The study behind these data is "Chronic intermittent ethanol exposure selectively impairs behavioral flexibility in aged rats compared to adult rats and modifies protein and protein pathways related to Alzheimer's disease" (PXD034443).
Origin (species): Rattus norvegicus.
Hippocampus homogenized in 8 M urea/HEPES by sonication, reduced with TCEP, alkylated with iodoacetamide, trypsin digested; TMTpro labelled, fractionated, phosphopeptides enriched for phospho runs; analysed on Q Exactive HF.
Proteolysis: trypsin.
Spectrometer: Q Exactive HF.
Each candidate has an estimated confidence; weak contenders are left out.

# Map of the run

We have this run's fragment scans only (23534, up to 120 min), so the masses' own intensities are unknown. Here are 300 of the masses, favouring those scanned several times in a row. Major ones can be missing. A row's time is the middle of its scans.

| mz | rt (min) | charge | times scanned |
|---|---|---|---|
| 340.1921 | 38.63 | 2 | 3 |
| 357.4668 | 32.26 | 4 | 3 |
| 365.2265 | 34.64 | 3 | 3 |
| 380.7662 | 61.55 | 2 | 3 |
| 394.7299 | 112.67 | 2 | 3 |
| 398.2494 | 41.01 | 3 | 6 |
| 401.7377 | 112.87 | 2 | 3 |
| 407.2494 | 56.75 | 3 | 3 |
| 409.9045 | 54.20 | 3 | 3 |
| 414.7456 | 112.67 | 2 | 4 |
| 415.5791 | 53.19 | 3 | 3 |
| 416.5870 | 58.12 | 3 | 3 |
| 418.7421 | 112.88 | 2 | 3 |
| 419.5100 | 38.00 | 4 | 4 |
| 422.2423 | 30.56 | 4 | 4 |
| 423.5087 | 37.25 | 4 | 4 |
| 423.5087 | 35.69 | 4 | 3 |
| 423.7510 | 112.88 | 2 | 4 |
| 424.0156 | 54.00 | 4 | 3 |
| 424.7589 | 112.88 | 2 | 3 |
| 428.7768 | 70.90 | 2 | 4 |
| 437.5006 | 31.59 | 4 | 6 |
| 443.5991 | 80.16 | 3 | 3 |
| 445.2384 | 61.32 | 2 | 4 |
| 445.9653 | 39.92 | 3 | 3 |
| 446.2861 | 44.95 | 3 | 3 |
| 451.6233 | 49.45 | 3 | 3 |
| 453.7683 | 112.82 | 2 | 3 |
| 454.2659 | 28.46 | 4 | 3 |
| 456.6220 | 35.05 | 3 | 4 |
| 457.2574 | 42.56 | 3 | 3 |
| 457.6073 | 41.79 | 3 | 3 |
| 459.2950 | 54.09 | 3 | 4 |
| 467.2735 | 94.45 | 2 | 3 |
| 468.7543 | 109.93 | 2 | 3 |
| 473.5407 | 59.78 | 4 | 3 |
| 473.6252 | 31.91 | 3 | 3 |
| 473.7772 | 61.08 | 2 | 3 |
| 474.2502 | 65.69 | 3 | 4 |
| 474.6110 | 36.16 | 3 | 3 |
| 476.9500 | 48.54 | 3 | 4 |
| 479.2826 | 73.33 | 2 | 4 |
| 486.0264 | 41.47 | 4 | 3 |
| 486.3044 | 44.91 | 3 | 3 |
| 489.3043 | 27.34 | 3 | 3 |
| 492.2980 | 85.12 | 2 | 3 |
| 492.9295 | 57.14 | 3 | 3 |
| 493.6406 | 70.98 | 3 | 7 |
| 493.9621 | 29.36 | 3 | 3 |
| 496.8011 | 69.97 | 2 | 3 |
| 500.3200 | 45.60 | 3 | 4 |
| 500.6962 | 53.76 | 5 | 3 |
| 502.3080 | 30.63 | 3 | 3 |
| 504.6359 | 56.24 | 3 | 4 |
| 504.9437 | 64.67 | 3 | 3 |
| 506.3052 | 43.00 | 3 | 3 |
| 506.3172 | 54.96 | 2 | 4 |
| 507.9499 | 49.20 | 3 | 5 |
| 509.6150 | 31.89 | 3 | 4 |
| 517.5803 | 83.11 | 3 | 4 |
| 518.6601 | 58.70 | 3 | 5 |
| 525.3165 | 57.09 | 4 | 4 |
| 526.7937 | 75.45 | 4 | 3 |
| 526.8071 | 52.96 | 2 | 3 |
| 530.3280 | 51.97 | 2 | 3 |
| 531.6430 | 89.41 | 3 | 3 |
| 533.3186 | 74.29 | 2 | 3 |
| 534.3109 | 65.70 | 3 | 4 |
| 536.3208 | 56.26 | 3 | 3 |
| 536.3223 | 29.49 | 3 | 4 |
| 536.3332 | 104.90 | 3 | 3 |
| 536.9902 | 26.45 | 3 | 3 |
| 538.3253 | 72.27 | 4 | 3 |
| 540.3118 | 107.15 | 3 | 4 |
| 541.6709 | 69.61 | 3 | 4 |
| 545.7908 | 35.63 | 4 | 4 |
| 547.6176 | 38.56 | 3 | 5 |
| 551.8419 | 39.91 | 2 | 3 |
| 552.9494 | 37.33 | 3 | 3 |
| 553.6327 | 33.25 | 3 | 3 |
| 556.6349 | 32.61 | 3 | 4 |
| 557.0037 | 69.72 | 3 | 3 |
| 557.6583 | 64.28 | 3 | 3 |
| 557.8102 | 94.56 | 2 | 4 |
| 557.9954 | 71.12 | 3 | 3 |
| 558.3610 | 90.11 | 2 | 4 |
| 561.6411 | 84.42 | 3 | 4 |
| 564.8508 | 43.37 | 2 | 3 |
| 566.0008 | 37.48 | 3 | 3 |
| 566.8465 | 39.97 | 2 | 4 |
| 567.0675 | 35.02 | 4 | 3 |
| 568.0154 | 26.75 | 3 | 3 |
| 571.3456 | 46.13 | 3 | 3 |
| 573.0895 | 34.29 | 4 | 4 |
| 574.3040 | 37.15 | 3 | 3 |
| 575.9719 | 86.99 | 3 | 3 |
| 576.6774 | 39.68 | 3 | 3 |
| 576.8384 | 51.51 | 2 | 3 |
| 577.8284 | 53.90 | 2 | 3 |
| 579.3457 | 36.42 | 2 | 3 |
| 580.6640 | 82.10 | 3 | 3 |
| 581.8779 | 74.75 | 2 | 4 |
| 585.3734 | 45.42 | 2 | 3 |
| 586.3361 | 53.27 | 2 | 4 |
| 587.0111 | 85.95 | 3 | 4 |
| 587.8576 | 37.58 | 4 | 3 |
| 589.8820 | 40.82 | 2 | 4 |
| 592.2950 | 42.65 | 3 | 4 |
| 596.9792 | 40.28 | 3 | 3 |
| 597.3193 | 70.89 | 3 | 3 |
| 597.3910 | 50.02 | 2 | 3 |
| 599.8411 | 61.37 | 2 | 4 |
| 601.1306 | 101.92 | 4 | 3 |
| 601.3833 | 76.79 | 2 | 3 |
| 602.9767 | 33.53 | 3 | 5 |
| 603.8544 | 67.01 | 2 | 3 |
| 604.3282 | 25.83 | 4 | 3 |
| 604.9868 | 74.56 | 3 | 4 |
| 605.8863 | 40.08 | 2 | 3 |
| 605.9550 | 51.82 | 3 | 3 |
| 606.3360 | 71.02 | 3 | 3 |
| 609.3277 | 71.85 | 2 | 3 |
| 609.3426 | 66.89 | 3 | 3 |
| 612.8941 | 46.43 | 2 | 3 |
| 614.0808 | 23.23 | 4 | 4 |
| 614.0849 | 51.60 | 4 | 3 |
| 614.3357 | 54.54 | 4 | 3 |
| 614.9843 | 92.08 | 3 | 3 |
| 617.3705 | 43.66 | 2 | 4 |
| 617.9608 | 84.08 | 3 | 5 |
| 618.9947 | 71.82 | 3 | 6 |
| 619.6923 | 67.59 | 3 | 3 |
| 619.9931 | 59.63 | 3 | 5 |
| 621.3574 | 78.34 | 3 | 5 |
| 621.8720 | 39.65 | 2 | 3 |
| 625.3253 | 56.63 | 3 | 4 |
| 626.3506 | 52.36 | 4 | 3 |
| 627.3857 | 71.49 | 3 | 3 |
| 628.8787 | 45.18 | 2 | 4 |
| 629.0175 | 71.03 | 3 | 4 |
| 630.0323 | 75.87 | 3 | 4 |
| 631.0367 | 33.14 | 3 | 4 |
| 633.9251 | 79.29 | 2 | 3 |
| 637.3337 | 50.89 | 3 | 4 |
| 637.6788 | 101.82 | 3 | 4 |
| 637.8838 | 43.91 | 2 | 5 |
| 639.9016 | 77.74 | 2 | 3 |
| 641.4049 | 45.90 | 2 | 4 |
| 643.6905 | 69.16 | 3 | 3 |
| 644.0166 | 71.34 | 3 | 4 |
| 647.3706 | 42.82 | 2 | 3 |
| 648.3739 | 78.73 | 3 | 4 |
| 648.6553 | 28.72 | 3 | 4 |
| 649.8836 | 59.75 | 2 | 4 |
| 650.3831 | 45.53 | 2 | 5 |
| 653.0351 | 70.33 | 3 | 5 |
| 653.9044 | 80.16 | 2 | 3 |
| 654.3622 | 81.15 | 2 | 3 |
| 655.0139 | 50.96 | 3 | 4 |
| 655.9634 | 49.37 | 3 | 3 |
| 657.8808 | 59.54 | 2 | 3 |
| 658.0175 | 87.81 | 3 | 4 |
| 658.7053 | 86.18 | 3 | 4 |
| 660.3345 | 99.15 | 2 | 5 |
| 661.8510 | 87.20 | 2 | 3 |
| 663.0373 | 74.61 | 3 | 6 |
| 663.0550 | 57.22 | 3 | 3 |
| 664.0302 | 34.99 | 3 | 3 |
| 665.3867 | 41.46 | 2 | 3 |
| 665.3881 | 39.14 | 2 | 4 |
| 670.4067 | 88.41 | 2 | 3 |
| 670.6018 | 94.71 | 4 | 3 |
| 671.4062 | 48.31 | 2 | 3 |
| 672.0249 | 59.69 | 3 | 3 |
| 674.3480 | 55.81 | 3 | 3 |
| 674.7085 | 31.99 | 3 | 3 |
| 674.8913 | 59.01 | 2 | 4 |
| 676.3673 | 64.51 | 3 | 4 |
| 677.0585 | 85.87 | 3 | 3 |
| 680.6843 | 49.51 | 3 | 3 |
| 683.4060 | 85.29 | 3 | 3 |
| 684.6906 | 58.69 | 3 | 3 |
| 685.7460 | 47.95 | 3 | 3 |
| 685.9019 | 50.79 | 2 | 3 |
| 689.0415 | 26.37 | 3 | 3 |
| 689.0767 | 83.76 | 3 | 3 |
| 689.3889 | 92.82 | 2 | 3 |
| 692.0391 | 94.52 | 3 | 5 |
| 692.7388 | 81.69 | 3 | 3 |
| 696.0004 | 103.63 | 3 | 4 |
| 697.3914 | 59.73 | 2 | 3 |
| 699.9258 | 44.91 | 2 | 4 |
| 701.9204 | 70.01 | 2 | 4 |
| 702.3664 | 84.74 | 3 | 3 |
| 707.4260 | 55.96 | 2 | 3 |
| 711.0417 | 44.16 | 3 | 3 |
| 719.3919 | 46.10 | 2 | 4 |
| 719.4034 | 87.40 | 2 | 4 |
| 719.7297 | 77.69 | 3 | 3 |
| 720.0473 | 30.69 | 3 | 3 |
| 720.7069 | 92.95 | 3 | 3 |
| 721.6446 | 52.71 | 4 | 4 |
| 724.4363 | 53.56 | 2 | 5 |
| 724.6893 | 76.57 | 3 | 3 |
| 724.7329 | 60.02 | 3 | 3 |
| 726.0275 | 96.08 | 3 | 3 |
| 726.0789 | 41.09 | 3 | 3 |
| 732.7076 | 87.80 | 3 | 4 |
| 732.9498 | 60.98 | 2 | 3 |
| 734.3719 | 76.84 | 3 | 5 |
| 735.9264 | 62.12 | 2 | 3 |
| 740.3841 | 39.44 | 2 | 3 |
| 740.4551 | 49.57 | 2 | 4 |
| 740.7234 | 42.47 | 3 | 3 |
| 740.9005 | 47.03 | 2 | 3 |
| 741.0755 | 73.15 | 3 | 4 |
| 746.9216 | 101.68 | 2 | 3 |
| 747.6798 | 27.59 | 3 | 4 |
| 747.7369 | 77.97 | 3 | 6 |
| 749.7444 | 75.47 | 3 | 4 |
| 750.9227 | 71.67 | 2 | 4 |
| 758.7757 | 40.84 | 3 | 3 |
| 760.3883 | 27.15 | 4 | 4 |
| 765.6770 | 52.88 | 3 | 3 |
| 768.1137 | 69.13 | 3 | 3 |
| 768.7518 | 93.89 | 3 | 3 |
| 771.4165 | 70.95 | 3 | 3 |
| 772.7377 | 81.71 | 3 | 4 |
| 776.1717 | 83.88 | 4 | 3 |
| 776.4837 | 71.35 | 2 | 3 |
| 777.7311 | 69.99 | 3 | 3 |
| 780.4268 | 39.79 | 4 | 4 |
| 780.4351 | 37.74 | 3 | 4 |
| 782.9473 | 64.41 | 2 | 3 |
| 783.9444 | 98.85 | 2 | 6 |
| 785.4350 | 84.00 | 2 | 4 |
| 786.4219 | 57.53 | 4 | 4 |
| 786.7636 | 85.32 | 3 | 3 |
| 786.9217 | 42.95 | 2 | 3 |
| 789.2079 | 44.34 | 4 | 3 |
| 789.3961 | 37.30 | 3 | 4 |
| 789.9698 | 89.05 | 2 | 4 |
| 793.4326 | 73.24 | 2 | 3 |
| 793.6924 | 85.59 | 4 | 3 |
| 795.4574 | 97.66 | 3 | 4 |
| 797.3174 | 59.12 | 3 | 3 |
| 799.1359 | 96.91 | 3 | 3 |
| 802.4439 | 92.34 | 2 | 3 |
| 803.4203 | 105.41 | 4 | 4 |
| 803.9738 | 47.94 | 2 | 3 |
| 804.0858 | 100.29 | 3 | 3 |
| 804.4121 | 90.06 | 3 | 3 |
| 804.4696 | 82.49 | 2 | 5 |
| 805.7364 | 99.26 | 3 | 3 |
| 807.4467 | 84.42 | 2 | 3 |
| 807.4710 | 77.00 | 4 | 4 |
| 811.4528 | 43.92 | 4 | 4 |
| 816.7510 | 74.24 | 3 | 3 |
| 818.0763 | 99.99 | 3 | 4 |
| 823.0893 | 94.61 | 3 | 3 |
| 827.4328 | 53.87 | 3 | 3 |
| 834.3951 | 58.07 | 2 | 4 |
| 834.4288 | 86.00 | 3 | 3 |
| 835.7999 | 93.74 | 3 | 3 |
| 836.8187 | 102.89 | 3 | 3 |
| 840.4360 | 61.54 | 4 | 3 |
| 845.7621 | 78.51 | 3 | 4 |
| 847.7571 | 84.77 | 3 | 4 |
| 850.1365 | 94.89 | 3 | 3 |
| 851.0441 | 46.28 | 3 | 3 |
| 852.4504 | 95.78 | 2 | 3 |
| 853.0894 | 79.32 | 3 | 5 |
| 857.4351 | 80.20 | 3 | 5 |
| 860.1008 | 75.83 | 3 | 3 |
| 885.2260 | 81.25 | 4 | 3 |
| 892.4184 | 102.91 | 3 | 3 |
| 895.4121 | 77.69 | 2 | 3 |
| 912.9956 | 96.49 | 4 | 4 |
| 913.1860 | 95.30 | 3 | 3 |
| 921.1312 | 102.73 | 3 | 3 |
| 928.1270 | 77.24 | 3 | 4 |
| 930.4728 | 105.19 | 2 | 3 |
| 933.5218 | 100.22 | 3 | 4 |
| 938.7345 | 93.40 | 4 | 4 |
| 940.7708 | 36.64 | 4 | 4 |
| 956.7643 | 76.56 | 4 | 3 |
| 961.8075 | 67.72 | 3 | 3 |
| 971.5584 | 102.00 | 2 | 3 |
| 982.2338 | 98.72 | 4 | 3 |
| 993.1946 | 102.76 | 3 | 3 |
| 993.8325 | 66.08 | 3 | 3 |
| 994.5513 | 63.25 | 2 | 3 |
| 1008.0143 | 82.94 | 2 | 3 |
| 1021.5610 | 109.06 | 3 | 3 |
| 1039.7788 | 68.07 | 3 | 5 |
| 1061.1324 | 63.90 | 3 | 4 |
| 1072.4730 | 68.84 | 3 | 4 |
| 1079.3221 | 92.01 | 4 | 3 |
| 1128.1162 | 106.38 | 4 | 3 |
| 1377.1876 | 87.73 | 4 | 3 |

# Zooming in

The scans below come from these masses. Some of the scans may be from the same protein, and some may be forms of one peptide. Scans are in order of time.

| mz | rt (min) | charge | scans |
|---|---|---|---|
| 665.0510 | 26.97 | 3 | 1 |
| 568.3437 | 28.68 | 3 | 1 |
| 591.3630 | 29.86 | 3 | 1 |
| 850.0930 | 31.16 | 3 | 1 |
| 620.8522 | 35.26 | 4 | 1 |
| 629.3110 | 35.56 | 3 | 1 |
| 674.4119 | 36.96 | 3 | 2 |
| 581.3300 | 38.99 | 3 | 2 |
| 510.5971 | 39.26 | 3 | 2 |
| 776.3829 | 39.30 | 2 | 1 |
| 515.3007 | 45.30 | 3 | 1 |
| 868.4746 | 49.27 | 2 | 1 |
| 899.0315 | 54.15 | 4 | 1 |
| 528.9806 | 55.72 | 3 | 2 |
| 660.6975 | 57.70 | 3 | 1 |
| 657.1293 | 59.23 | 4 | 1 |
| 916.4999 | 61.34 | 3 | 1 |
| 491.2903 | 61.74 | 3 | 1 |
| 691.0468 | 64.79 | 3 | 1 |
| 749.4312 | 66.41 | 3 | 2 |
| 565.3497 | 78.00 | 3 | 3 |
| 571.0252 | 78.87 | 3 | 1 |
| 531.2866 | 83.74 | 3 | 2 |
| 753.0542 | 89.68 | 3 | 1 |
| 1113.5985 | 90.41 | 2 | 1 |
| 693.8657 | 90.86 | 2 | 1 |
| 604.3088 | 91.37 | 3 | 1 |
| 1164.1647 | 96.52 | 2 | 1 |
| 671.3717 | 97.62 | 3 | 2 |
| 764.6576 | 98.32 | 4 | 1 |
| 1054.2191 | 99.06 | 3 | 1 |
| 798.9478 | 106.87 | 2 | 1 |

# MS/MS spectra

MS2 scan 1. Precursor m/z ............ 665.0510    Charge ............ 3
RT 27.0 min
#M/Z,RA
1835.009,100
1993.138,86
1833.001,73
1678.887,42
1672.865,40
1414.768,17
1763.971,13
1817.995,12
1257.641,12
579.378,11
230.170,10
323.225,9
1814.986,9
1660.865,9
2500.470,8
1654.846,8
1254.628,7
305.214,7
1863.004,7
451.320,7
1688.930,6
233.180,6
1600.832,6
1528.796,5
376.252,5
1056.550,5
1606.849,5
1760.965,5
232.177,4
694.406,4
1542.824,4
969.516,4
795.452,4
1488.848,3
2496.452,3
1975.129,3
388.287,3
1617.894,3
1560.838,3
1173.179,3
Candidate: [+304.2071]-AEK[+304.2071]SSSTDQK[+304.2071], 0.90
Source protein: Neurofilament heavy polypeptide (Nefh, P16884)
Assignments:
  305.214 cleaved tag
  376.252 b1
  451.320 y1
  579.378 y2
  694.406 y3
  795.452 y4
  969.516 y6
  1056.550 y7
  1414.768 b8
  1488.848 y8
  1542.824 b9
  1617.894 y9
  1993.138 p

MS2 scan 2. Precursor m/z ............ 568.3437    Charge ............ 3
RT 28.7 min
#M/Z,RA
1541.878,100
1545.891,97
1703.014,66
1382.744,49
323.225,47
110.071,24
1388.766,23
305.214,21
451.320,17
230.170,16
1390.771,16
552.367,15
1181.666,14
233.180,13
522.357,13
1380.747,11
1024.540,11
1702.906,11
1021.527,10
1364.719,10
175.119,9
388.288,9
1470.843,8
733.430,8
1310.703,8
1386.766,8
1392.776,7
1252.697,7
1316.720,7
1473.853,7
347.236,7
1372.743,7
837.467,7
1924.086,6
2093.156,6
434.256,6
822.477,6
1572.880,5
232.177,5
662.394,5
Candidate: [+304.2071]-EK[+304.2071]AEDAK[+304.2071], 0.90
Source protein: Neurofilament heavy polypeptide (Nefh, P16884)
Assignments:
  305.214 cleaved tag
  434.256 b1
  451.320 y1
  522.357 y2
  837.467 y5
  1181.666 b5
  1252.697 b6
  1703.014 p

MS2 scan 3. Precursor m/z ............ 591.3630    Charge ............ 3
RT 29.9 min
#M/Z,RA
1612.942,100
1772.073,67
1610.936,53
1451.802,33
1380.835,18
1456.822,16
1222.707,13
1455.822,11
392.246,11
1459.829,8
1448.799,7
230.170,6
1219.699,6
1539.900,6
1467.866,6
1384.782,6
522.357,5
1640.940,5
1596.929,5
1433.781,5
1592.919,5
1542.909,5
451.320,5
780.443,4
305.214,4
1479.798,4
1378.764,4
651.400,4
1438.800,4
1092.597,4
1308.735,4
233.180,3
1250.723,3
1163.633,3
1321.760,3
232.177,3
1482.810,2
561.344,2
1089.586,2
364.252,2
Candidate: [+304.2071]-SPAK[+304.2071]EEAK[+304.2071], 0.90
Source protein: Neurofilament heavy polypeptide (Nefh, P16884)
Assignments:
  305.214 cleaved tag
  364.252 a1
  392.246 b1
  451.320 y1
  522.357 y2
  561.344 b5++
  651.400 y3
  780.443 y4
  1250.723 b6
  1321.760 b7
  1380.835 y7
  1772.073 p

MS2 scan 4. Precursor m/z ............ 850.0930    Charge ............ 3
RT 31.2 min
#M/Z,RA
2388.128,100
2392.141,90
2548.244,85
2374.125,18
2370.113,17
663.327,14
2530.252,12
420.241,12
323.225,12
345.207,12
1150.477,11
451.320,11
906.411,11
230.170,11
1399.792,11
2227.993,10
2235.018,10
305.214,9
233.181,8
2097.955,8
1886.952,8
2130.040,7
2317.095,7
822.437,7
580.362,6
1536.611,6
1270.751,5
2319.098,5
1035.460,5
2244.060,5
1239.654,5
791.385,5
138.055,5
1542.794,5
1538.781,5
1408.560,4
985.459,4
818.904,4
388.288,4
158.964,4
Candidate: no reliable match

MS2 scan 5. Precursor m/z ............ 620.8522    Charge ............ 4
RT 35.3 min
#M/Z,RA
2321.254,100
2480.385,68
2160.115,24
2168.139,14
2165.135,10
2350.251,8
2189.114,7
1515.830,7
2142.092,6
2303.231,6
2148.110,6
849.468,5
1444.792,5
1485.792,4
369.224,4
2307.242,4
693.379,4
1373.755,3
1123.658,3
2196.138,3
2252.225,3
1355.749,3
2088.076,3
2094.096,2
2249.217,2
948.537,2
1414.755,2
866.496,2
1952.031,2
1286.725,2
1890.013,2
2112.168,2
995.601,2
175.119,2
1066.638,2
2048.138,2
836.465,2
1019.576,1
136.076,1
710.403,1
Candidate: [+304.2071]-EK[+304.2071]EAGYSAAVGVGQRPPR, 0.99
Source protein: IQ motif and Sec7 domain ArfGEF 2 (Iqsec2, A0A8I6GKX8)
Assignments:
  136.076 imm. Y
  175.119 y1
  369.224 y3
  693.379 y6-NH3
  710.403 y6
  836.465 b11++
  849.468 y8-NH3
  866.496 y8
  948.537 y9-NH3
  995.601 b3
  1019.576 y10-NH3
  1066.638 b4
  1123.658 b5
  1286.725 b6
  1355.749 b7-H2O
  1373.755 b7
  1414.755 y14
  1444.792 b8
  1485.792 y15
  1515.830 b9
  2112.168 b15
  2480.385 p

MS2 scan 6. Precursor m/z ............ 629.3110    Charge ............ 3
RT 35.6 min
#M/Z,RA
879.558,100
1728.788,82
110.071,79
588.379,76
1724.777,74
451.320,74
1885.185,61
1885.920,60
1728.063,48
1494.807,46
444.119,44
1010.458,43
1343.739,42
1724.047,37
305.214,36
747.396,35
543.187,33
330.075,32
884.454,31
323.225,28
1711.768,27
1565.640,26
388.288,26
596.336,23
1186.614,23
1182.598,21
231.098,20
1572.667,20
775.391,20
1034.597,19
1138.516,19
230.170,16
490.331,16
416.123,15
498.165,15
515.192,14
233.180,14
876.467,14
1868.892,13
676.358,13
Candidate: [+304.2071]-QGDGNATYTEEQLR, 0.60
Source protein: DNAJC18 (Dnajc18, F7F826), if the peptide is right
Assignments:
  305.214 cleaved tag
  775.391 y6
  1885.920 p

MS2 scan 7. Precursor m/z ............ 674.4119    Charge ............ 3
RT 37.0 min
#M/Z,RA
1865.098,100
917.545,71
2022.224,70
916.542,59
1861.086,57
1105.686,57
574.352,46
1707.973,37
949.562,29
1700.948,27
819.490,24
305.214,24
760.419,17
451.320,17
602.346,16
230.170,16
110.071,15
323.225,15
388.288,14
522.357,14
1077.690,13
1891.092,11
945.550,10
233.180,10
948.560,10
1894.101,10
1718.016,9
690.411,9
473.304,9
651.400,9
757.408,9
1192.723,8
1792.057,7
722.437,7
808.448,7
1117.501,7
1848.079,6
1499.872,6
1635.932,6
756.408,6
Candidate: [+304.2071]-PAEAK[+304.2071]PPAEAK[+304.2071], 0.99
Source protein: Neurofilament heavy polypeptide (Nefh, P16884)
Assignments:
  305.214 cleaved tag
  451.320 y1
  473.304 b2
  522.357 y2
  574.352 a3
  602.346 b3
  651.400 y3
  722.437 y4
  819.490 y5
  916.542 y6
  1077.690 a5
  1105.686 b5
  1499.872 b9

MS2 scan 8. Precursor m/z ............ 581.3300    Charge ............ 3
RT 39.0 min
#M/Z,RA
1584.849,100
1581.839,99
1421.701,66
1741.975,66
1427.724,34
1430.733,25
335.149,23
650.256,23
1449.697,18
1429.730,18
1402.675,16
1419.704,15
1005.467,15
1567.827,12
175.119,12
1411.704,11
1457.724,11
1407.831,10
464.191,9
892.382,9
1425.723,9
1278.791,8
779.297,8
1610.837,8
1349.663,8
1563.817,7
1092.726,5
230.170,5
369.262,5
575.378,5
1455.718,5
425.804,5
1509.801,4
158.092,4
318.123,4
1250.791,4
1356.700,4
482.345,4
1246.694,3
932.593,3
Candidate: [+304.2071]-K[+304.2071]LLEGEEC[+57.0215]R, 0.99
Source protein: Neurofilament heavy polypeptide (Nefh, P16884) (or a close relative)
Assignments:
  158.092 y1-NH3
  175.119 y1
  318.123 y2-NH3
  335.149 y2
  369.262 b1++
  425.804 b2++
  464.191 y3
  482.345 b3++
  575.378 b5++
  650.256 y5
  779.297 y6
  892.382 y7
  1005.467 y8
  1092.726 b4
  1250.791 a6
  1278.791 b6
  1407.831 b7
  1741.975 p

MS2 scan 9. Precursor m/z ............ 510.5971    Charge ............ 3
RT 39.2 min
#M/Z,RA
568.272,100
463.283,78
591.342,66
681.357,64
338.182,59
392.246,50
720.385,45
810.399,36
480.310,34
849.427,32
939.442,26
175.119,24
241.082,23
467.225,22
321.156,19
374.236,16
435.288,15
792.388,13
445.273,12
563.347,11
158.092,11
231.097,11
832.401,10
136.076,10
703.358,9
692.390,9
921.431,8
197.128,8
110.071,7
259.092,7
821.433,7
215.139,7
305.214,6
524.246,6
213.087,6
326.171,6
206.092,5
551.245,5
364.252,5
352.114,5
Candidate: [+304.2071]-SAQEEITEYR, 0.99
Source protein: Neurofilament heavy polypeptide (Nefh, P16884)
Assignments:
  136.076 imm. Y
  158.092 y1-NH3
  175.119 y1
  197.128 int. IT-H2O
  213.087 int. TE-H2O
  215.139 int. IT
  231.097 int. TE
  241.082 int. EE-H2O
  259.092 int. EE
  305.214 cleaved tag
  321.156 y2-NH3
  338.182 y2
  364.252 a1
  392.246 b1
  435.288 a2
  445.273 b2-H2O
  463.283 b2
  467.225 y3
  551.245 y4-NH3
  563.347 a3
  568.272 y4
  591.342 b3
  681.357 y5
  692.390 a4
  703.358 b4-NH3
  720.385 b4
  792.388 y6-H2O
  810.399 y6
  821.433 a5
  832.401 b5-NH3
  849.427 b5
  921.431 y7-H2O
  939.442 y7

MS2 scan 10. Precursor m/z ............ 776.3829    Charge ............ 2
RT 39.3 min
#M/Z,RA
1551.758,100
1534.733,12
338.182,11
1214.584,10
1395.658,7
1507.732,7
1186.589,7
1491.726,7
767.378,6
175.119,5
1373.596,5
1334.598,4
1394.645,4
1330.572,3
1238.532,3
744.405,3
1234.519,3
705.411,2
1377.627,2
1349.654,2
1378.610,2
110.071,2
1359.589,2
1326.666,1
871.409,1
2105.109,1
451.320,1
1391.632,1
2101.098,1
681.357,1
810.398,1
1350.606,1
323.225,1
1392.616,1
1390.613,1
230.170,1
Candidate: [+304.2071]-SAQEEITEYR plus a sodium ion in place of a proton (+21.982 Da), site not determined, 0.40
Source protein: Neurofilament heavy polypeptide (Nefh, P16884), if the peptide is right
Assignments:
  175.119 y1
  338.182 y2
  681.357 y5
  767.378 p-H2O++
  810.398 y6
  871.409 b5
  1186.589 a8
  1214.584 b8
  1551.758 p

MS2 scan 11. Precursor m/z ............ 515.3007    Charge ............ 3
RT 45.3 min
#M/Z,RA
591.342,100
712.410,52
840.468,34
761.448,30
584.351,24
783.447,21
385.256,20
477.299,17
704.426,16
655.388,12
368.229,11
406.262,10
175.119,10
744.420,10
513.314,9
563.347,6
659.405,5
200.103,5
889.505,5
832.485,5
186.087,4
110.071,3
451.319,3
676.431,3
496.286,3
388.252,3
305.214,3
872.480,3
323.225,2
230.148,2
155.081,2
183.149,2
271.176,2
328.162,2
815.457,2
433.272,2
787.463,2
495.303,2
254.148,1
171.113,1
Candidate: [+304.2071]-TANLGAGAAQPLR, 0.99
Source protein: Apolipoprotein E (Apoe, P02650)
Assignments:
  171.113 int. LG
  175.119 y1
  186.087 int. AN
  200.103 int. AQ
  271.176 y2-NH3
  305.214 cleaved tag
  328.162 int. GAAQ
  368.229 y3-NH3
  385.256 y3
  406.262 b1
  477.299 b2
  495.303 y4-H2O
  496.286 y4-NH3
  513.314 y4
  563.347 a3
  584.351 y5
  591.342 b3
  655.388 y6
  676.431 a4
  704.426 b4
  712.410 y7
  744.420 b5-NH3
  761.448 b5
  783.447 y8
  815.457 b6-NH3
  832.485 b6
  840.468 y9
  872.480 b7-NH3
  889.505 b7

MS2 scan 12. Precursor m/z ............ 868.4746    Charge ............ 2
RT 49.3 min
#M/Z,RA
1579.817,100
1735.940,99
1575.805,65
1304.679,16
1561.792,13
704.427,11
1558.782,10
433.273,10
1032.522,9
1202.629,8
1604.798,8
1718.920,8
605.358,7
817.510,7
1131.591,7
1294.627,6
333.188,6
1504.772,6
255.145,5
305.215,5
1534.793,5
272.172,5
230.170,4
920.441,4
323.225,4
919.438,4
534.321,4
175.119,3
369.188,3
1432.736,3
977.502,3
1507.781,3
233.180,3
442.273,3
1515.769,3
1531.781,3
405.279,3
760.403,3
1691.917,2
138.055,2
Candidate: [+304.2071]-QTAVITNNGFNPR, 0.99
Source protein: 1-phosphatidylinositol 4,5-bisphosphate phosphodiesterase delta-1 (Plcd1, P10688)
Assignments:
  175.119 y1
  255.145 y2-NH3
  272.172 y2
  305.215 cleaved tag
  369.188 y3-NH3
  405.279 a1
  433.273 b1
  534.321 b2
  605.358 b3
  704.427 b4
  817.510 b5
  919.438 y8
  920.441 y8 isotope
  1032.522 y9
  1131.591 y10
  1202.629 y11
  1735.940 p

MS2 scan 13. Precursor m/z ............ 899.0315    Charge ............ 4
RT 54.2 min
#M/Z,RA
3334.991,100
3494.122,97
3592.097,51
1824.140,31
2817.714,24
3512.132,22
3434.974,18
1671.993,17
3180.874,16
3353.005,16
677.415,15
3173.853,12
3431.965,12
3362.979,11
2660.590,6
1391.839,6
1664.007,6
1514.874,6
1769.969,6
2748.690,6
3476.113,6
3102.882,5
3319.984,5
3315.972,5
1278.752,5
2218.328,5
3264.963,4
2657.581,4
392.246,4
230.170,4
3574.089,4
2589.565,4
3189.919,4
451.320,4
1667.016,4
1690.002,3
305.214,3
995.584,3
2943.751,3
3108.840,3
Candidate: [+304.2071]-SPVK[+304.2071]EEIK[+304.2071]PPAEVK[+304.2071]S[+79.9663]PEK[+304.2071], 0.85
Source protein: Neurofilament heavy polypeptide (Nefh, P16884)
Assignments:
  305.214 cleaved tag
  392.246 b1
  451.320 y1
  677.415 y3
  1278.752 b6
  1391.839 b7
  1671.993 y10-H3PO4
  1769.969 y10
  1824.140 b8
  2218.328 b12

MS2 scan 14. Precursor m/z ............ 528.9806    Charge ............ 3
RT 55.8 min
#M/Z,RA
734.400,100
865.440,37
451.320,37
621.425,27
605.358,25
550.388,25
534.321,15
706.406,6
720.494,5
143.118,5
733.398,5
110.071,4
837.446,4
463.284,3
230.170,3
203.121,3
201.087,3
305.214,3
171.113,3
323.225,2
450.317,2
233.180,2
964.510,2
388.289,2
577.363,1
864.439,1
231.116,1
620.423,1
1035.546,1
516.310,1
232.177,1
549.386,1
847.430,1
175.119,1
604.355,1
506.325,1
Candidate: [+304.2071]-GTAAEMVAVK[+304.2071], 0.99
Source protein: Sec1 family domain-containing protein 1 (Scfd1, Q62991)
Assignments:
  143.118 int. VA-CO
  171.113 int. VA
  201.087 int. AE
  203.121 int. MV-CO
  231.116 int. MV
  305.214 cleaved tag
  451.320 y1
  463.284 b2
  506.325 a3
  516.310 b3-H2O
  534.321 b3
  550.388 y2
  577.363 a4
  605.358 b4
  621.425 y3
  706.406 a5
  720.494 y4
  734.400 b5
  837.446 a6
  847.430 b6-H2O
  865.440 b6
  964.510 b7
  1035.546 b8

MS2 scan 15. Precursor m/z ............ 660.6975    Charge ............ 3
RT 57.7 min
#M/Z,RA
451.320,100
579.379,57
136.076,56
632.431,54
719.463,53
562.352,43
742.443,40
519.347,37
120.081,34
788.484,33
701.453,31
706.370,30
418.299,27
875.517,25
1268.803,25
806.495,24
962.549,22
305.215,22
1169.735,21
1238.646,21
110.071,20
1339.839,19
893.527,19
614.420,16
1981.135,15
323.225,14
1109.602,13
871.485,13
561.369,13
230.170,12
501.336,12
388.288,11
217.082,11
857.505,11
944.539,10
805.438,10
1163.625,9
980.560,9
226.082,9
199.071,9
Candidate: [+304.2071]-ITLSSSSEEYQK[+304.2071], 0.99
Source protein: Protein mono-ADP-ribosyltransferase PARP12 (Parp12, A6IET7)
Assignments:
  136.076 imm. Y
  199.071 int. SE-H2O
  217.082 int. SE
  305.215 cleaved tag
  418.299 b1
  451.320 y1
  501.336 b2-H2O
  519.347 b2
  561.369 y2-H2O
  562.352 y2-NH3
  579.379 y2
  614.420 b3-H2O
  632.431 b3
  701.453 b4-H2O
  719.463 b4
  742.443 y3
  788.484 b5-H2O
  806.495 b5
  871.485 y4
  875.517 b6-H2O
  893.527 b6
  962.549 b7-H2O
  980.560 b7
  1109.602 b8
  1238.646 b9

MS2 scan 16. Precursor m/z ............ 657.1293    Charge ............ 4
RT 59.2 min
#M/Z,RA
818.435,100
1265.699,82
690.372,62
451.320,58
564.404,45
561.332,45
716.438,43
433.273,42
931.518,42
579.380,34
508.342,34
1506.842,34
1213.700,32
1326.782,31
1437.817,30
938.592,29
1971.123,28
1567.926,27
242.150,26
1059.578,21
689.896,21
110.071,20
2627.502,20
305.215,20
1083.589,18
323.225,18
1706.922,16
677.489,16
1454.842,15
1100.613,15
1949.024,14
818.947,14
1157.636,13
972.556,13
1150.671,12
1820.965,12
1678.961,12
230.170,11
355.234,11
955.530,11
Candidate: [+304.2071]-SK[+304.2071]NPDDLQEANQLIK[+304.2071], 0.99
Source protein: ADP-ribosylation factor-binding protein GGA3 (Gga3, A0A0G2JV04)
Assignments:
  305.215 cleaved tag
  355.234 int. QLI
  451.320 y1
  564.404 y2
  677.489 y3
  689.896 b7++
  938.592 b3
  1150.671 b5
  1265.699 b6
  1506.842 b8
  1706.922 b10
  1820.965 b11
  1949.024 b12

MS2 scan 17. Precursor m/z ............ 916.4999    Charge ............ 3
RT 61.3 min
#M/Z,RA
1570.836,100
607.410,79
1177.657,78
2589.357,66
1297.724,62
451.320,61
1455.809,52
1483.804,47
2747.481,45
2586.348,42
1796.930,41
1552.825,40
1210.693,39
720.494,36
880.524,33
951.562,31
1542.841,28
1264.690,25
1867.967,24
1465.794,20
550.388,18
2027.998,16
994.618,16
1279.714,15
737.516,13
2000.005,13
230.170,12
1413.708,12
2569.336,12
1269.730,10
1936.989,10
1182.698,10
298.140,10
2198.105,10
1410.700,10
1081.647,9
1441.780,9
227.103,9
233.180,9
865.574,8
Candidate: [+304.2071]-K[+304.2071]QESESWSPEAC[+57.0215]LGVK[+304.2071], 0.99
Source protein: RAB guanine nucleotide exchange factor 1 (Rabgef1, A0A8I6ABA8)
Assignments:
  227.103 int. PE
  298.140 int. PEA
  451.320 y1
  550.388 y2
  607.410 y3
  720.494 y4
  737.516 b1
  865.574 b2
  880.524 y5
  951.562 y6
  994.618 b3
  1081.647 b4
  1177.657 y8
  1182.698 a5
  1210.693 b5
  1264.690 y9
  1269.730 a6
  1279.714 b6-H2O
  1297.724 b6
  1455.809 a7
  1465.794 b7-H2O
  1483.804 b7
  1542.841 a8
  1552.825 b8-H2O
  1570.836 b8
  1796.930 b10
  1867.967 b11
  2000.005 a12
  2027.998 b12
  2198.105 b14
  2747.481 p

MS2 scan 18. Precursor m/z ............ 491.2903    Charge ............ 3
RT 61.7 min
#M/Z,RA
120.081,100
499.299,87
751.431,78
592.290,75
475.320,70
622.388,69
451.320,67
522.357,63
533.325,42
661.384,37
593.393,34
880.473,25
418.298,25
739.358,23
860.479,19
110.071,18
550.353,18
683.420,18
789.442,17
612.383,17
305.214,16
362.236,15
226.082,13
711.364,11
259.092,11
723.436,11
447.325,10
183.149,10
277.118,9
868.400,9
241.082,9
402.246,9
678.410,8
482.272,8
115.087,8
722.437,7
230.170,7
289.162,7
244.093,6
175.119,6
Candidate: [+304.2071]-LDQQALPLGGR, 0.99
Source protein: RNA-binding protein 10 (Rbm10, P70501)
Assignments:
  175.119 y1
  289.162 y3
  305.214 cleaved tag
  402.246 y4
  418.298 b1
  482.272 y5-NH3
  499.299 y5
  533.325 b2
  612.383 y6
  661.384 b3
  683.420 y7
  789.442 b4
  860.479 b5

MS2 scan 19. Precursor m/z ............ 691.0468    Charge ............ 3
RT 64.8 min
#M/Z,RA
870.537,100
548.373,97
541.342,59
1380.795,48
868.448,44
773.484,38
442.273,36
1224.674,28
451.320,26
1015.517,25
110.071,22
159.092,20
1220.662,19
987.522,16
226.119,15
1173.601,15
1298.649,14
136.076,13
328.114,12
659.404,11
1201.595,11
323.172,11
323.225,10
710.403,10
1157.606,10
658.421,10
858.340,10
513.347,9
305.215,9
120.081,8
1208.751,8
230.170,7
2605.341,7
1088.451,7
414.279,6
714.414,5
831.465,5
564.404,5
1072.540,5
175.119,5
Candidate: [+304.2071]-HVPDDFWPPQPK[+304.2071], 0.99
Source protein: Protein flightless-1 homolog (Flii, Q5RKI5)
Assignments:
  110.071 imm. H
  120.081 imm. F
  159.092 imm. W
  226.119 int. PQ
  305.215 cleaved tag
  323.172 int. PPQ
  328.114 int. PDD
  414.279 a1
  442.273 b1
  451.320 y1
  513.347 a2
  541.342 b2
  548.373 y2
  658.421 y3-H2O
  659.404 y3-NH3
  773.484 y4
  868.448 b5
  870.537 y5
  987.522 a6
  1015.517 b6
  1173.601 a7
  1201.595 b7
  1298.649 b8

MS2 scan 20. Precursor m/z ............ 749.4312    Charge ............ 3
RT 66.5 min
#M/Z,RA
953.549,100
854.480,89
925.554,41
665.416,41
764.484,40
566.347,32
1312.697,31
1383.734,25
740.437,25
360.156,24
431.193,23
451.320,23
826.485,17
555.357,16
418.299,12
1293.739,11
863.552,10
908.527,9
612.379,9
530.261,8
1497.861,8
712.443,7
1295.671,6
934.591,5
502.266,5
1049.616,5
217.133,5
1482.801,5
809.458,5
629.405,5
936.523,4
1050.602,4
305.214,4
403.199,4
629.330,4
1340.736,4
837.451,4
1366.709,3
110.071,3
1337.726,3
Candidate: [+304.2071]-IHGQNVPFDAVVVDK[+304.2071], 0.99
Source protein: Calsyntenin-1 (Clstn1, Q6Q0N0)
Assignments:
  110.071 imm. H
  305.214 cleaved tag
  360.156 int. PFD
  418.299 b1
  431.193 int. PFDA
  451.320 y1
  530.261 int. PFDAV
  555.357 b2
  566.347 y2
  612.379 b3
  629.330 int. PFDAVV
  665.416 y3
  712.443 a4
  740.437 b4
  764.484 y4
  826.485 a5
  837.451 b5-NH3
  854.480 b5
  863.552 y5
  925.554 a6
  934.591 y6
  936.523 b6-NH3
  953.549 b6
  1049.616 y7
  1050.602 b7
  1293.739 y9
  1295.671 b9-NH3
  1312.697 b9
  1366.709 b10-NH3
  1383.734 b10
  1482.801 b11

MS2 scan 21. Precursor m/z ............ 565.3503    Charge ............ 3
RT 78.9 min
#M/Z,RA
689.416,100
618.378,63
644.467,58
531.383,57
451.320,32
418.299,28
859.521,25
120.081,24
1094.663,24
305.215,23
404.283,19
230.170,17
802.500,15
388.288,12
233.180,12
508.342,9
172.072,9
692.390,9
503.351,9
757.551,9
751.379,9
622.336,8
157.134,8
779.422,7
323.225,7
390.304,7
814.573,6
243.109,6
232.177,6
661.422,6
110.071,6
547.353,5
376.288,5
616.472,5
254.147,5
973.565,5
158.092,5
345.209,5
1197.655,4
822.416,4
Candidate: [+304.2071]-LLLLGTSN[-17.0265]SGK[+304.2071], 0.70
Source protein: Guanine nucleotide-binding protein G(z) subunit alpha (Gnaz, P19627), if the peptide is right
Assignments:
  305.215 cleaved tag
  390.304 a1
  418.299 b1
  451.320 y1
  508.342 y2
  531.383 b2
  616.472 a3
  644.467 b3
  692.390 y4
  757.551 b4
  779.422 y5
  814.573 b5

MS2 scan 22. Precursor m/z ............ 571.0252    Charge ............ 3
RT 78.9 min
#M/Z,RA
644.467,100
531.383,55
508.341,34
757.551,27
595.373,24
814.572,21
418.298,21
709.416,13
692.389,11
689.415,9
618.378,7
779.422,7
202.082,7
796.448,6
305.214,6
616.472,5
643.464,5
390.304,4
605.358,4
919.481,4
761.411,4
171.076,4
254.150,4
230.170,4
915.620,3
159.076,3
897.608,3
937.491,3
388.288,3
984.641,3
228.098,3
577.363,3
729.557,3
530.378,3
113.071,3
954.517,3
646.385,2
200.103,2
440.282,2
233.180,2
Candidate: [+304.2071]-LLLLGTSNSGK[+304.2071], 0.99
Source protein: Guanine nucleotide-binding protein G(z) subunit alpha (Gnaz, P19627)
Assignments:
  159.076 int. GT
  202.082 int. SN
  305.214 cleaved tag
  390.304 a1
  418.298 b1
  508.341 y2
  531.383 b2
  577.363 y3-H2O
  595.373 y3
  616.472 a3
  644.467 b3
  692.389 y4-NH3
  709.416 y4
  729.557 a4
  757.551 b4
  779.422 y5-NH3
  796.448 y5
  814.572 b5
  897.608 b6-H2O
  915.620 b6
  937.491 y7-NH3
  954.517 y7
  984.641 b7-H2O

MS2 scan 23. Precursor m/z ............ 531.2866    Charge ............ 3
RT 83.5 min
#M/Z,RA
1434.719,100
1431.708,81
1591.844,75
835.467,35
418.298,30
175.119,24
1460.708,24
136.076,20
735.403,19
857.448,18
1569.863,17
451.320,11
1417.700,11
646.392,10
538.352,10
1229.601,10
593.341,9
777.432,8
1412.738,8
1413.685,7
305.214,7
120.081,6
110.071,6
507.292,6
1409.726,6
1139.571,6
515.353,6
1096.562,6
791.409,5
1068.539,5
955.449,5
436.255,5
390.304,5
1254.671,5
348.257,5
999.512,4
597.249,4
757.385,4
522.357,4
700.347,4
Candidate: [+304.2071]-MALDIEIAAYR, carrying a sodium ion in place of a proton (+21.982 Da) at an undetermined site, 0.90
Source protein: Neurofilament heavy polypeptide (Nefh, P16884) (or a close relative)
Assignments:
  136.076 imm. Y
  175.119 y1
  305.214 cleaved tag
  436.255 b1
  507.292 b2
  593.341 y5
  735.403 b4
  857.448 y7
  955.449 y8-NH3
  999.512 b6
  1068.539 y9-NH3
  1139.571 y10-NH3
  1254.671 b9
  1591.844 p

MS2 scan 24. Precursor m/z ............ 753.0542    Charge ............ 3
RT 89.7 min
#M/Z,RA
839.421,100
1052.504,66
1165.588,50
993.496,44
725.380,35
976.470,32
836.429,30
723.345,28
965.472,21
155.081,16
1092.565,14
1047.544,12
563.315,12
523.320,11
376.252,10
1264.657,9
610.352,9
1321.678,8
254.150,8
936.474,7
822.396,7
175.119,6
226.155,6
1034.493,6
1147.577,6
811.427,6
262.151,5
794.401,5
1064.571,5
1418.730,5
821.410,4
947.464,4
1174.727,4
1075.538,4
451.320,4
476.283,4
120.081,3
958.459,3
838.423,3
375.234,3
Candidate: [+304.2071]-AFSDNPGVLSELC[+57.0215]STLSR, 0.99
Source protein: Armadillo repeat-containing protein 6 (Armc6, A0A9K3Y7P0)
Assignments:
  120.081 imm. F
  155.081 int. PG
  175.119 y1
  254.150 int. PGV
  262.151 y2
  375.234 y3
  376.252 b1
  476.283 y4
  523.320 b2
  563.315 y5
  610.352 b3
  723.345 y6
  725.380 b4
  811.427 a5
  821.410 b5-H2O
  822.396 b5-NH3
  836.429 y7
  839.421 b5
  936.474 b6
  947.464 y8-H2O
  965.472 y8
  976.470 b7-NH3
  993.496 b7
  1034.493 y9-H2O
  1052.504 y9
  1064.571 a8
  1075.538 b8-NH3
  1092.565 b8
  1147.577 y10-H2O
  1165.588 y10
  1264.657 y11
  1321.678 y12
  1418.730 y13

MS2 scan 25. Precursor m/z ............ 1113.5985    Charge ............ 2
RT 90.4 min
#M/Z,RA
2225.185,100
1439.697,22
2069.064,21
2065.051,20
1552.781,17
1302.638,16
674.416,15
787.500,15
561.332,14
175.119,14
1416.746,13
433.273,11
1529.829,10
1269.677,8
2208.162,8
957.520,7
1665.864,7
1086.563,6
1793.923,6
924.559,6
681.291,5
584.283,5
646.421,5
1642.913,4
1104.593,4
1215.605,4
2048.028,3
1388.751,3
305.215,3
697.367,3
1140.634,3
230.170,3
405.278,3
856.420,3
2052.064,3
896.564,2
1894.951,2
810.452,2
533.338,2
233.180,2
Candidate: [+304.2071]-QQILHSEEFLIFFDR, 0.99
Source protein: Dynein cytoplasmic 1 intermediate chain 1D (A0A173DW41)
Assignments:
  175.119 y1
  305.215 cleaved tag
  405.278 a1
  433.273 b1
  533.338 a2
  561.332 b2
  584.283 y4
  646.421 a3
  674.416 b3
  697.367 y5
  787.500 b4
  810.452 y6
  896.564 a5
  924.559 b5
  957.520 y7
  1086.563 y8
  1104.593 p-H2O++
  1140.634 b7
  1215.605 y9
  1269.677 b8
  1302.638 y10
  1388.751 a9
  1416.746 b9
  1439.697 y11
  1529.829 b10
  1552.781 y12
  1642.913 b11
  1665.864 y13
  1793.923 y14
  2052.064 b14

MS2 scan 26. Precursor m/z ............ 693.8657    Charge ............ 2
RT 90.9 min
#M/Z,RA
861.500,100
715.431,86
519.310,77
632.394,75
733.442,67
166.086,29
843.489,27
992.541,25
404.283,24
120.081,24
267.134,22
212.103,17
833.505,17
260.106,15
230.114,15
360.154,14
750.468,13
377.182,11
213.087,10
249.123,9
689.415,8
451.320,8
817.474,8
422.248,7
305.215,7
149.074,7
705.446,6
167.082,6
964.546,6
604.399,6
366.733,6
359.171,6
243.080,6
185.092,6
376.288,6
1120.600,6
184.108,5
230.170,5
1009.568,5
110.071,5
Candidate: [+304.2071]-VDLTQMQTF, 0.99
Source protein: Isoform 2 of Synaptotagmin-7 (Syt7, Q62747-2) (or a close relative)
Assignments:
  120.081 imm. F
  166.086 y1
  212.103 int. TQ-H2O
  230.114 int. TQ
  249.123 y2-H2O
  260.106 int. QM
  267.134 y2
  305.215 cleaved tag
  376.288 a1
  377.182 y3-H2O
  404.283 b1
  519.310 b2
  604.399 a3
  632.394 b3
  705.446 a4
  715.431 b4-H2O
  733.442 b4
  833.505 a5
  843.489 b5-H2O
  861.500 b5
  964.546 a6
  992.541 b6
  1120.600 b7

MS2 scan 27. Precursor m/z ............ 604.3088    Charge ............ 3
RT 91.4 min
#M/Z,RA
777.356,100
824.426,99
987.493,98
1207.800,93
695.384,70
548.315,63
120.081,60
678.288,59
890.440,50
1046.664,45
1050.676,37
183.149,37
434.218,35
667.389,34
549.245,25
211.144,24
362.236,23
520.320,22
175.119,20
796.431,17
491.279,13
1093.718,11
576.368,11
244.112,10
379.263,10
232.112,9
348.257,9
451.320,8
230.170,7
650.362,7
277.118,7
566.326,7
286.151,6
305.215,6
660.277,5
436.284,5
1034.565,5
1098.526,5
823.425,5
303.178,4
Candidate: [+304.2071]-GWFEPLVEDMQR, 0.99
Source protein: Apolipoprotein E (Apoe, P02650)
Assignments:
  120.081 imm. F
  175.119 y1
  183.149 int. PL-CO
  211.144 int. PL
  277.118 int. FE
  286.151 y2-NH3
  303.178 y2
  305.215 cleaved tag
  362.236 b1
  434.218 y3
  520.320 a2
  548.315 b2
  549.245 y4
  660.277 y5-H2O
  667.389 a3
  678.288 y5
  695.384 b3
  777.356 y6
  796.431 a4
  824.426 b4
  890.440 y7
  987.493 y8
  1034.565 b6
  1098.526 y9-H2O

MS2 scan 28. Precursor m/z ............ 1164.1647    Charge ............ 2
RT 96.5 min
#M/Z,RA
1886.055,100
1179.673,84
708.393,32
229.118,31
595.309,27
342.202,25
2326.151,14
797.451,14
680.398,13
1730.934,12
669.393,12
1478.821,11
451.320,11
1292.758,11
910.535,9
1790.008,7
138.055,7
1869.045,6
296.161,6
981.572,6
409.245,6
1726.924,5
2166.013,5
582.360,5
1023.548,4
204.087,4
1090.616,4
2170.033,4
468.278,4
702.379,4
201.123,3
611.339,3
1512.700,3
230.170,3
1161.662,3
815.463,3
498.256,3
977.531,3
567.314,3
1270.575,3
Candidate: VELVPPTLGEIPTAIQSMK[+304.2071], 0.99
Source protein: ATP synthase F(0) complex subunit g, mitochondrial (Atp5mg, Q6PDU7)
Assignments:
  201.123 a2
  229.118 b2
  296.161 int. PPT
  342.202 b3
  409.245 int. PPTL
  451.320 y1
  498.256 int. PTLGE
  582.360 y2
  595.309 int. PPTLGE
  611.339 int. PTLGEI
  669.393 y3
  797.451 y4
  910.535 y5
  981.572 y6
  1161.662 y8-H2O
  1179.673 y8
  1292.758 y9
  1478.821 y11
  1790.008 y14
  1869.045 y15-H2O

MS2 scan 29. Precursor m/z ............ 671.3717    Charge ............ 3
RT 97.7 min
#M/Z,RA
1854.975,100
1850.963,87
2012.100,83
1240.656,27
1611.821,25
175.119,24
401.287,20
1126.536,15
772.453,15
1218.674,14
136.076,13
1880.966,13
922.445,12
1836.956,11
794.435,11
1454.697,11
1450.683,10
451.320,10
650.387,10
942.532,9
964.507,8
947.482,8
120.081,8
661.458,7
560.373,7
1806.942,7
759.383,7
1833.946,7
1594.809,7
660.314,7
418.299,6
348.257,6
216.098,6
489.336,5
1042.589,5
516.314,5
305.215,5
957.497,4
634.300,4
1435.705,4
Candidate: [+304.2071]-IAAPDYIPTVEDILR with a sodium ion in place of a proton (+21.982 Da); the site is not settled, 0.90
Source protein: Guanine nucleotide-binding protein G(z) subunit alpha (Gnaz, P19627)
Assignments:
  136.076 imm. Y
  175.119 y1
  305.215 cleaved tag
  401.287 y3
  418.299 b1
  489.336 b2
  516.314 y4
  560.373 b3
  794.435 b5
  942.532 y8
  957.497 b6
  1218.674 y10
  1435.705 y12-NH3
  1594.809 y14
  1611.821 b12
  2012.100 p

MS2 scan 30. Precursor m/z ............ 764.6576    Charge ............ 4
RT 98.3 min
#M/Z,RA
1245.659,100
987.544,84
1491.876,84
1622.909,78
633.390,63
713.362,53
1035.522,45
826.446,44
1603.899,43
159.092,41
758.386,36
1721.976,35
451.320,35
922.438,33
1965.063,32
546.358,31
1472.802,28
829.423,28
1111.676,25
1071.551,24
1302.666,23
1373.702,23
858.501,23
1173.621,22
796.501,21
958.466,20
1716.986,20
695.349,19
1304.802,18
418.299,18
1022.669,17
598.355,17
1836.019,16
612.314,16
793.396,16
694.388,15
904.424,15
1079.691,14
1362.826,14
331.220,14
Candidate: [+304.2071]-IQSPQEWEAVQALTVLEAC[+57.0215]M[+15.9949]K[+304.2071], 0.99
Source protein: ADP-ribosylation factor-binding protein GGA3 (Gga3, A0A0G2JV04)
Assignments:
  159.092 imm. W
  418.299 b1
  451.320 y1
  546.358 b2
  598.355 y2
  633.390 b3
  694.388 y3-CH4SO
  758.386 y3
  829.423 y4
  858.501 b5
  958.466 y5
  987.544 b6
  1071.551 y6
  1173.621 b7
  1302.666 b8
  1373.702 b9

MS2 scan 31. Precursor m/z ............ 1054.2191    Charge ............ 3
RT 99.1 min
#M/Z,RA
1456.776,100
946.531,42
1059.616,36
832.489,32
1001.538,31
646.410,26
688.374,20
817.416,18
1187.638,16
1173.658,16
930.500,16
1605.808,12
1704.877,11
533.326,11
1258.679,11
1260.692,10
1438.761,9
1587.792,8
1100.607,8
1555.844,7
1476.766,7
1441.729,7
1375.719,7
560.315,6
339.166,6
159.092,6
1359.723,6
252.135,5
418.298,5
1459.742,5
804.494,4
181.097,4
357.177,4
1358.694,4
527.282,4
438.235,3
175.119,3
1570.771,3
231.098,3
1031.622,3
Candidate: [+304.2071]-LDLWNLNSDTEVPTASVAIEGASALNR, 0.99
Source protein: Dynein cytoplasmic 1 intermediate chain 1D (A0A173DW41)
Assignments:
  159.092 imm. W
  175.119 y1
  231.098 int. TE
  357.177 int. PTAS
  418.298 b1
  527.282 int. PTASVA
  533.326 b2
  560.315 y5
  646.410 b3
  688.374 y7
  804.494 a4
  817.416 y8
  832.489 b4
  930.500 y9
  946.531 b5
  1001.538 y10
  1031.622 a6
  1059.616 b6
  1100.607 y11
  1173.658 b7
  1187.638 y12
  1258.679 y13
  1260.692 b8
  1358.694 b9-NH3
  1359.723 y14
  1375.719 b9
  1438.761 y15-H2O
  1456.776 y15
  1459.742 b10-NH3
  1476.766 b10
  1555.844 y16
  1587.792 b11-H2O
  1605.808 b11
  1704.877 b12

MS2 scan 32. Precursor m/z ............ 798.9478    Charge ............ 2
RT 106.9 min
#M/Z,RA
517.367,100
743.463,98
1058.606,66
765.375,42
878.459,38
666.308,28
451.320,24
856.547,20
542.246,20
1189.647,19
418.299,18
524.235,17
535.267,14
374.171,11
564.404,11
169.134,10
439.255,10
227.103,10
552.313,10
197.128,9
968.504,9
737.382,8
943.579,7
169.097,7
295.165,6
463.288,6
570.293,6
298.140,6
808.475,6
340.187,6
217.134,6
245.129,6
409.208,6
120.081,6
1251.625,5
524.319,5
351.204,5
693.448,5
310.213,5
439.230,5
Candidate: [+304.2071]-LVPELSDMIIY, 0.99
Source protein: 1-phosphatidylinositol 4,5-bisphosphate phosphodiesterase delta-1 (Plcd1, P10688)
Assignments:
  169.134 int. VP-CO
  197.128 int. VP
  227.103 int. PE
  295.165 y2
  340.187 int. PEL
  418.299 b1
  439.255 int. VPEL
  517.367 b2
  542.246 int. PELSD
  743.463 b4
  856.547 b5
  943.579 b6
  1058.606 b7
  1189.647 b8

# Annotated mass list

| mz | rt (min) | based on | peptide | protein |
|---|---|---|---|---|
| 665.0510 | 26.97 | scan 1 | [+304.2071]-AEK[+304.2071]SSSTDQK[+304.2071] | Nefh |
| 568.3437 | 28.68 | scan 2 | [+304.2071]-EK[+304.2071]AEDAK[+304.2071] | Nefh |
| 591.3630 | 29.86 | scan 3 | [+304.2071]-SPAK[+304.2071]EEAK[+304.2071] | Nefh |
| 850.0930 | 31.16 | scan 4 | unknown | - |
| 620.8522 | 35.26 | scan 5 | [+304.2071]-EK[+304.2071]EAGYSAAVGVGQRPPR | Iqsec2 |
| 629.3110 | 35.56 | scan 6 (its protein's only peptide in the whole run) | [+304.2071]-QGDGNATYTEEQLR (uncertain) | Dnajc18, if the peptide is right (rests on one peptide) |
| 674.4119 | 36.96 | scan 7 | [+304.2071]-PAEAK[+304.2071]PPAEAK[+304.2071] | Nefh |
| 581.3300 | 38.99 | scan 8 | [+304.2071]-K[+304.2071]LLEGEEC[+57.0215]R | Nefh (or a close relative) |
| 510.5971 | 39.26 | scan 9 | [+304.2071]-SAQEEITEYR | Nefh |
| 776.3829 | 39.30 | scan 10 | [+304.2071]-SAQEEITEYR and a sodium ion in place of a proton (+21.982 Da), position not fixed by the fragments (only a guess) | Nefh, if the peptide is right |
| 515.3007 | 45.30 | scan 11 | [+304.2071]-TANLGAGAAQPLR | Apoe |
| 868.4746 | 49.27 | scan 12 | [+304.2071]-QTAVITNNGFNPR | Plcd1 |
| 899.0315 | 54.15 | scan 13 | [+304.2071]-SPVK[+304.2071]EEIK[+304.2071]PPAEVK[+304.2071]S[+79.9663]PEK[+304.2071] | Nefh |
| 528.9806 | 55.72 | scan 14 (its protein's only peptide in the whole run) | [+304.2071]-GTAAEMVAVK[+304.2071] | Scfd1 (rests on one peptide) |
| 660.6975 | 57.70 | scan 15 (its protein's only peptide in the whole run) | [+304.2071]-ITLSSSSEEYQK[+304.2071] | Parp12 (rests on one peptide) |
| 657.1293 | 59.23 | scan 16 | [+304.2071]-SK[+304.2071]NPDDLQEANQLIK[+304.2071] | Gga3 |
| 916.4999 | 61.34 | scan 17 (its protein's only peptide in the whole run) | [+304.2071]-K[+304.2071]QESESWSPEAC[+57.0215]LGVK[+304.2071] | Rabgef1 (rests on one peptide) |
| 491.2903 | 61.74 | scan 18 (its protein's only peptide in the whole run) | [+304.2071]-LDQQALPLGGR | Rbm10 (rests on one peptide) |
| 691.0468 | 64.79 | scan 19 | [+304.2071]-HVPDDFWPPQPK[+304.2071] | Flii |
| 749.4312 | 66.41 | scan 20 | [+304.2071]-IHGQNVPFDAVVVDK[+304.2071] | Clstn1 |
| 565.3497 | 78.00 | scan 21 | [+304.2071]-LLLLGTSN[-17.0265]SGK[+304.2071] (uncertain) | Gnaz, if the peptide is right |
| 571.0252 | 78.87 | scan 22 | [+304.2071]-LLLLGTSNSGK[+304.2071] | Gnaz |
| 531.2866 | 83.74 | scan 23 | [+304.2071]-MALDIEIAAYR + a sodium ion in place of a proton (+21.982 Da) (site open) | Nefh (or a close relative) |
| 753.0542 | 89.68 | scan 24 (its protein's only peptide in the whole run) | [+304.2071]-AFSDNPGVLSELC[+57.0215]STLSR | Armc6 (rests on one peptide) |
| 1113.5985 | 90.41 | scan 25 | [+304.2071]-QQILHSEEFLIFFDR | Dynein cytoplasmic 1 intermediate chain 1D (A0A173DW41) |
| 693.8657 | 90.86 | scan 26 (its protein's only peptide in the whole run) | [+304.2071]-VDLTQMQTF | Syt7 (or a close relative) (rests on one peptide) |
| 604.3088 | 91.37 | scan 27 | [+304.2071]-GWFEPLVEDMQR | Apoe |
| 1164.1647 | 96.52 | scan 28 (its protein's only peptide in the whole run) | VELVPPTLGEIPTAIQSMK[+304.2071] | Atp5mg (rests on one peptide) |
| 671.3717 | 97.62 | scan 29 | [+304.2071]-IAAPDYIPTVEDILR and a sodium ion in place of a proton (+21.982 Da), position not fixed by the fragments | Gnaz |
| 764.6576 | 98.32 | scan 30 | [+304.2071]-IQSPQEWEAVQALTVLEAC[+57.0215]M[+15.9949]K[+304.2071] | Gga3 |
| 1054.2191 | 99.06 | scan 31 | [+304.2071]-LDLWNLNSDTEVPTASVAIEGASALNR | Dynein cytoplasmic 1 intermediate chain 1D (A0A173DW41) |
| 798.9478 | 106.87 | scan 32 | [+304.2071]-LVPELSDMIIY | Plcd1 |

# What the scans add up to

- Scans 1, 2, 3, 7, 8, 9, 13 and 23: 8 peptides of Neurofilament heavy polypeptide (Nefh, P16884). These scans cover residues 309-318, 389-408, 721-731, 788-805, 852-859, 972-978 and 1045-1054 of its 1072 residues. 2 of the peptides could also come from a close relative. Scan 10 may belong here too.
- Scans 11 and 27: 2 peptides of Apolipoprotein E (Apoe, P02650). These scans cover residues 202-214 and 273-284 of its 312 residues.
- Scans 12 and 32: 2 peptides of 1-phosphatidylinositol 4,5-bisphosphate phosphodiesterase delta-1 (Plcd1, P10688). These scans cover residues 488-498 and 671-683 of its 756 residues.
- Scans 16 and 30: 2 peptides of ADP-ribosylation factor-binding protein GGA3 (Gga3, A0A0G2JV04). These scans cover residues 54-74 and 184-198 of its 727 residues.
- Scans 22 and 29: 2 peptides of Guanine nucleotide-binding protein G(z) subunit alpha (Gnaz, P19627). These scans cover residues 36-46 and 163-177 of its 355 residues. Scan 21 may belong here too.
- Scans 25 and 31: 2 peptides of Dynein cytoplasmic 1 intermediate chain 1D (A0A173DW41). These scans cover residues 183-197 and 469-495 of its 563 residues.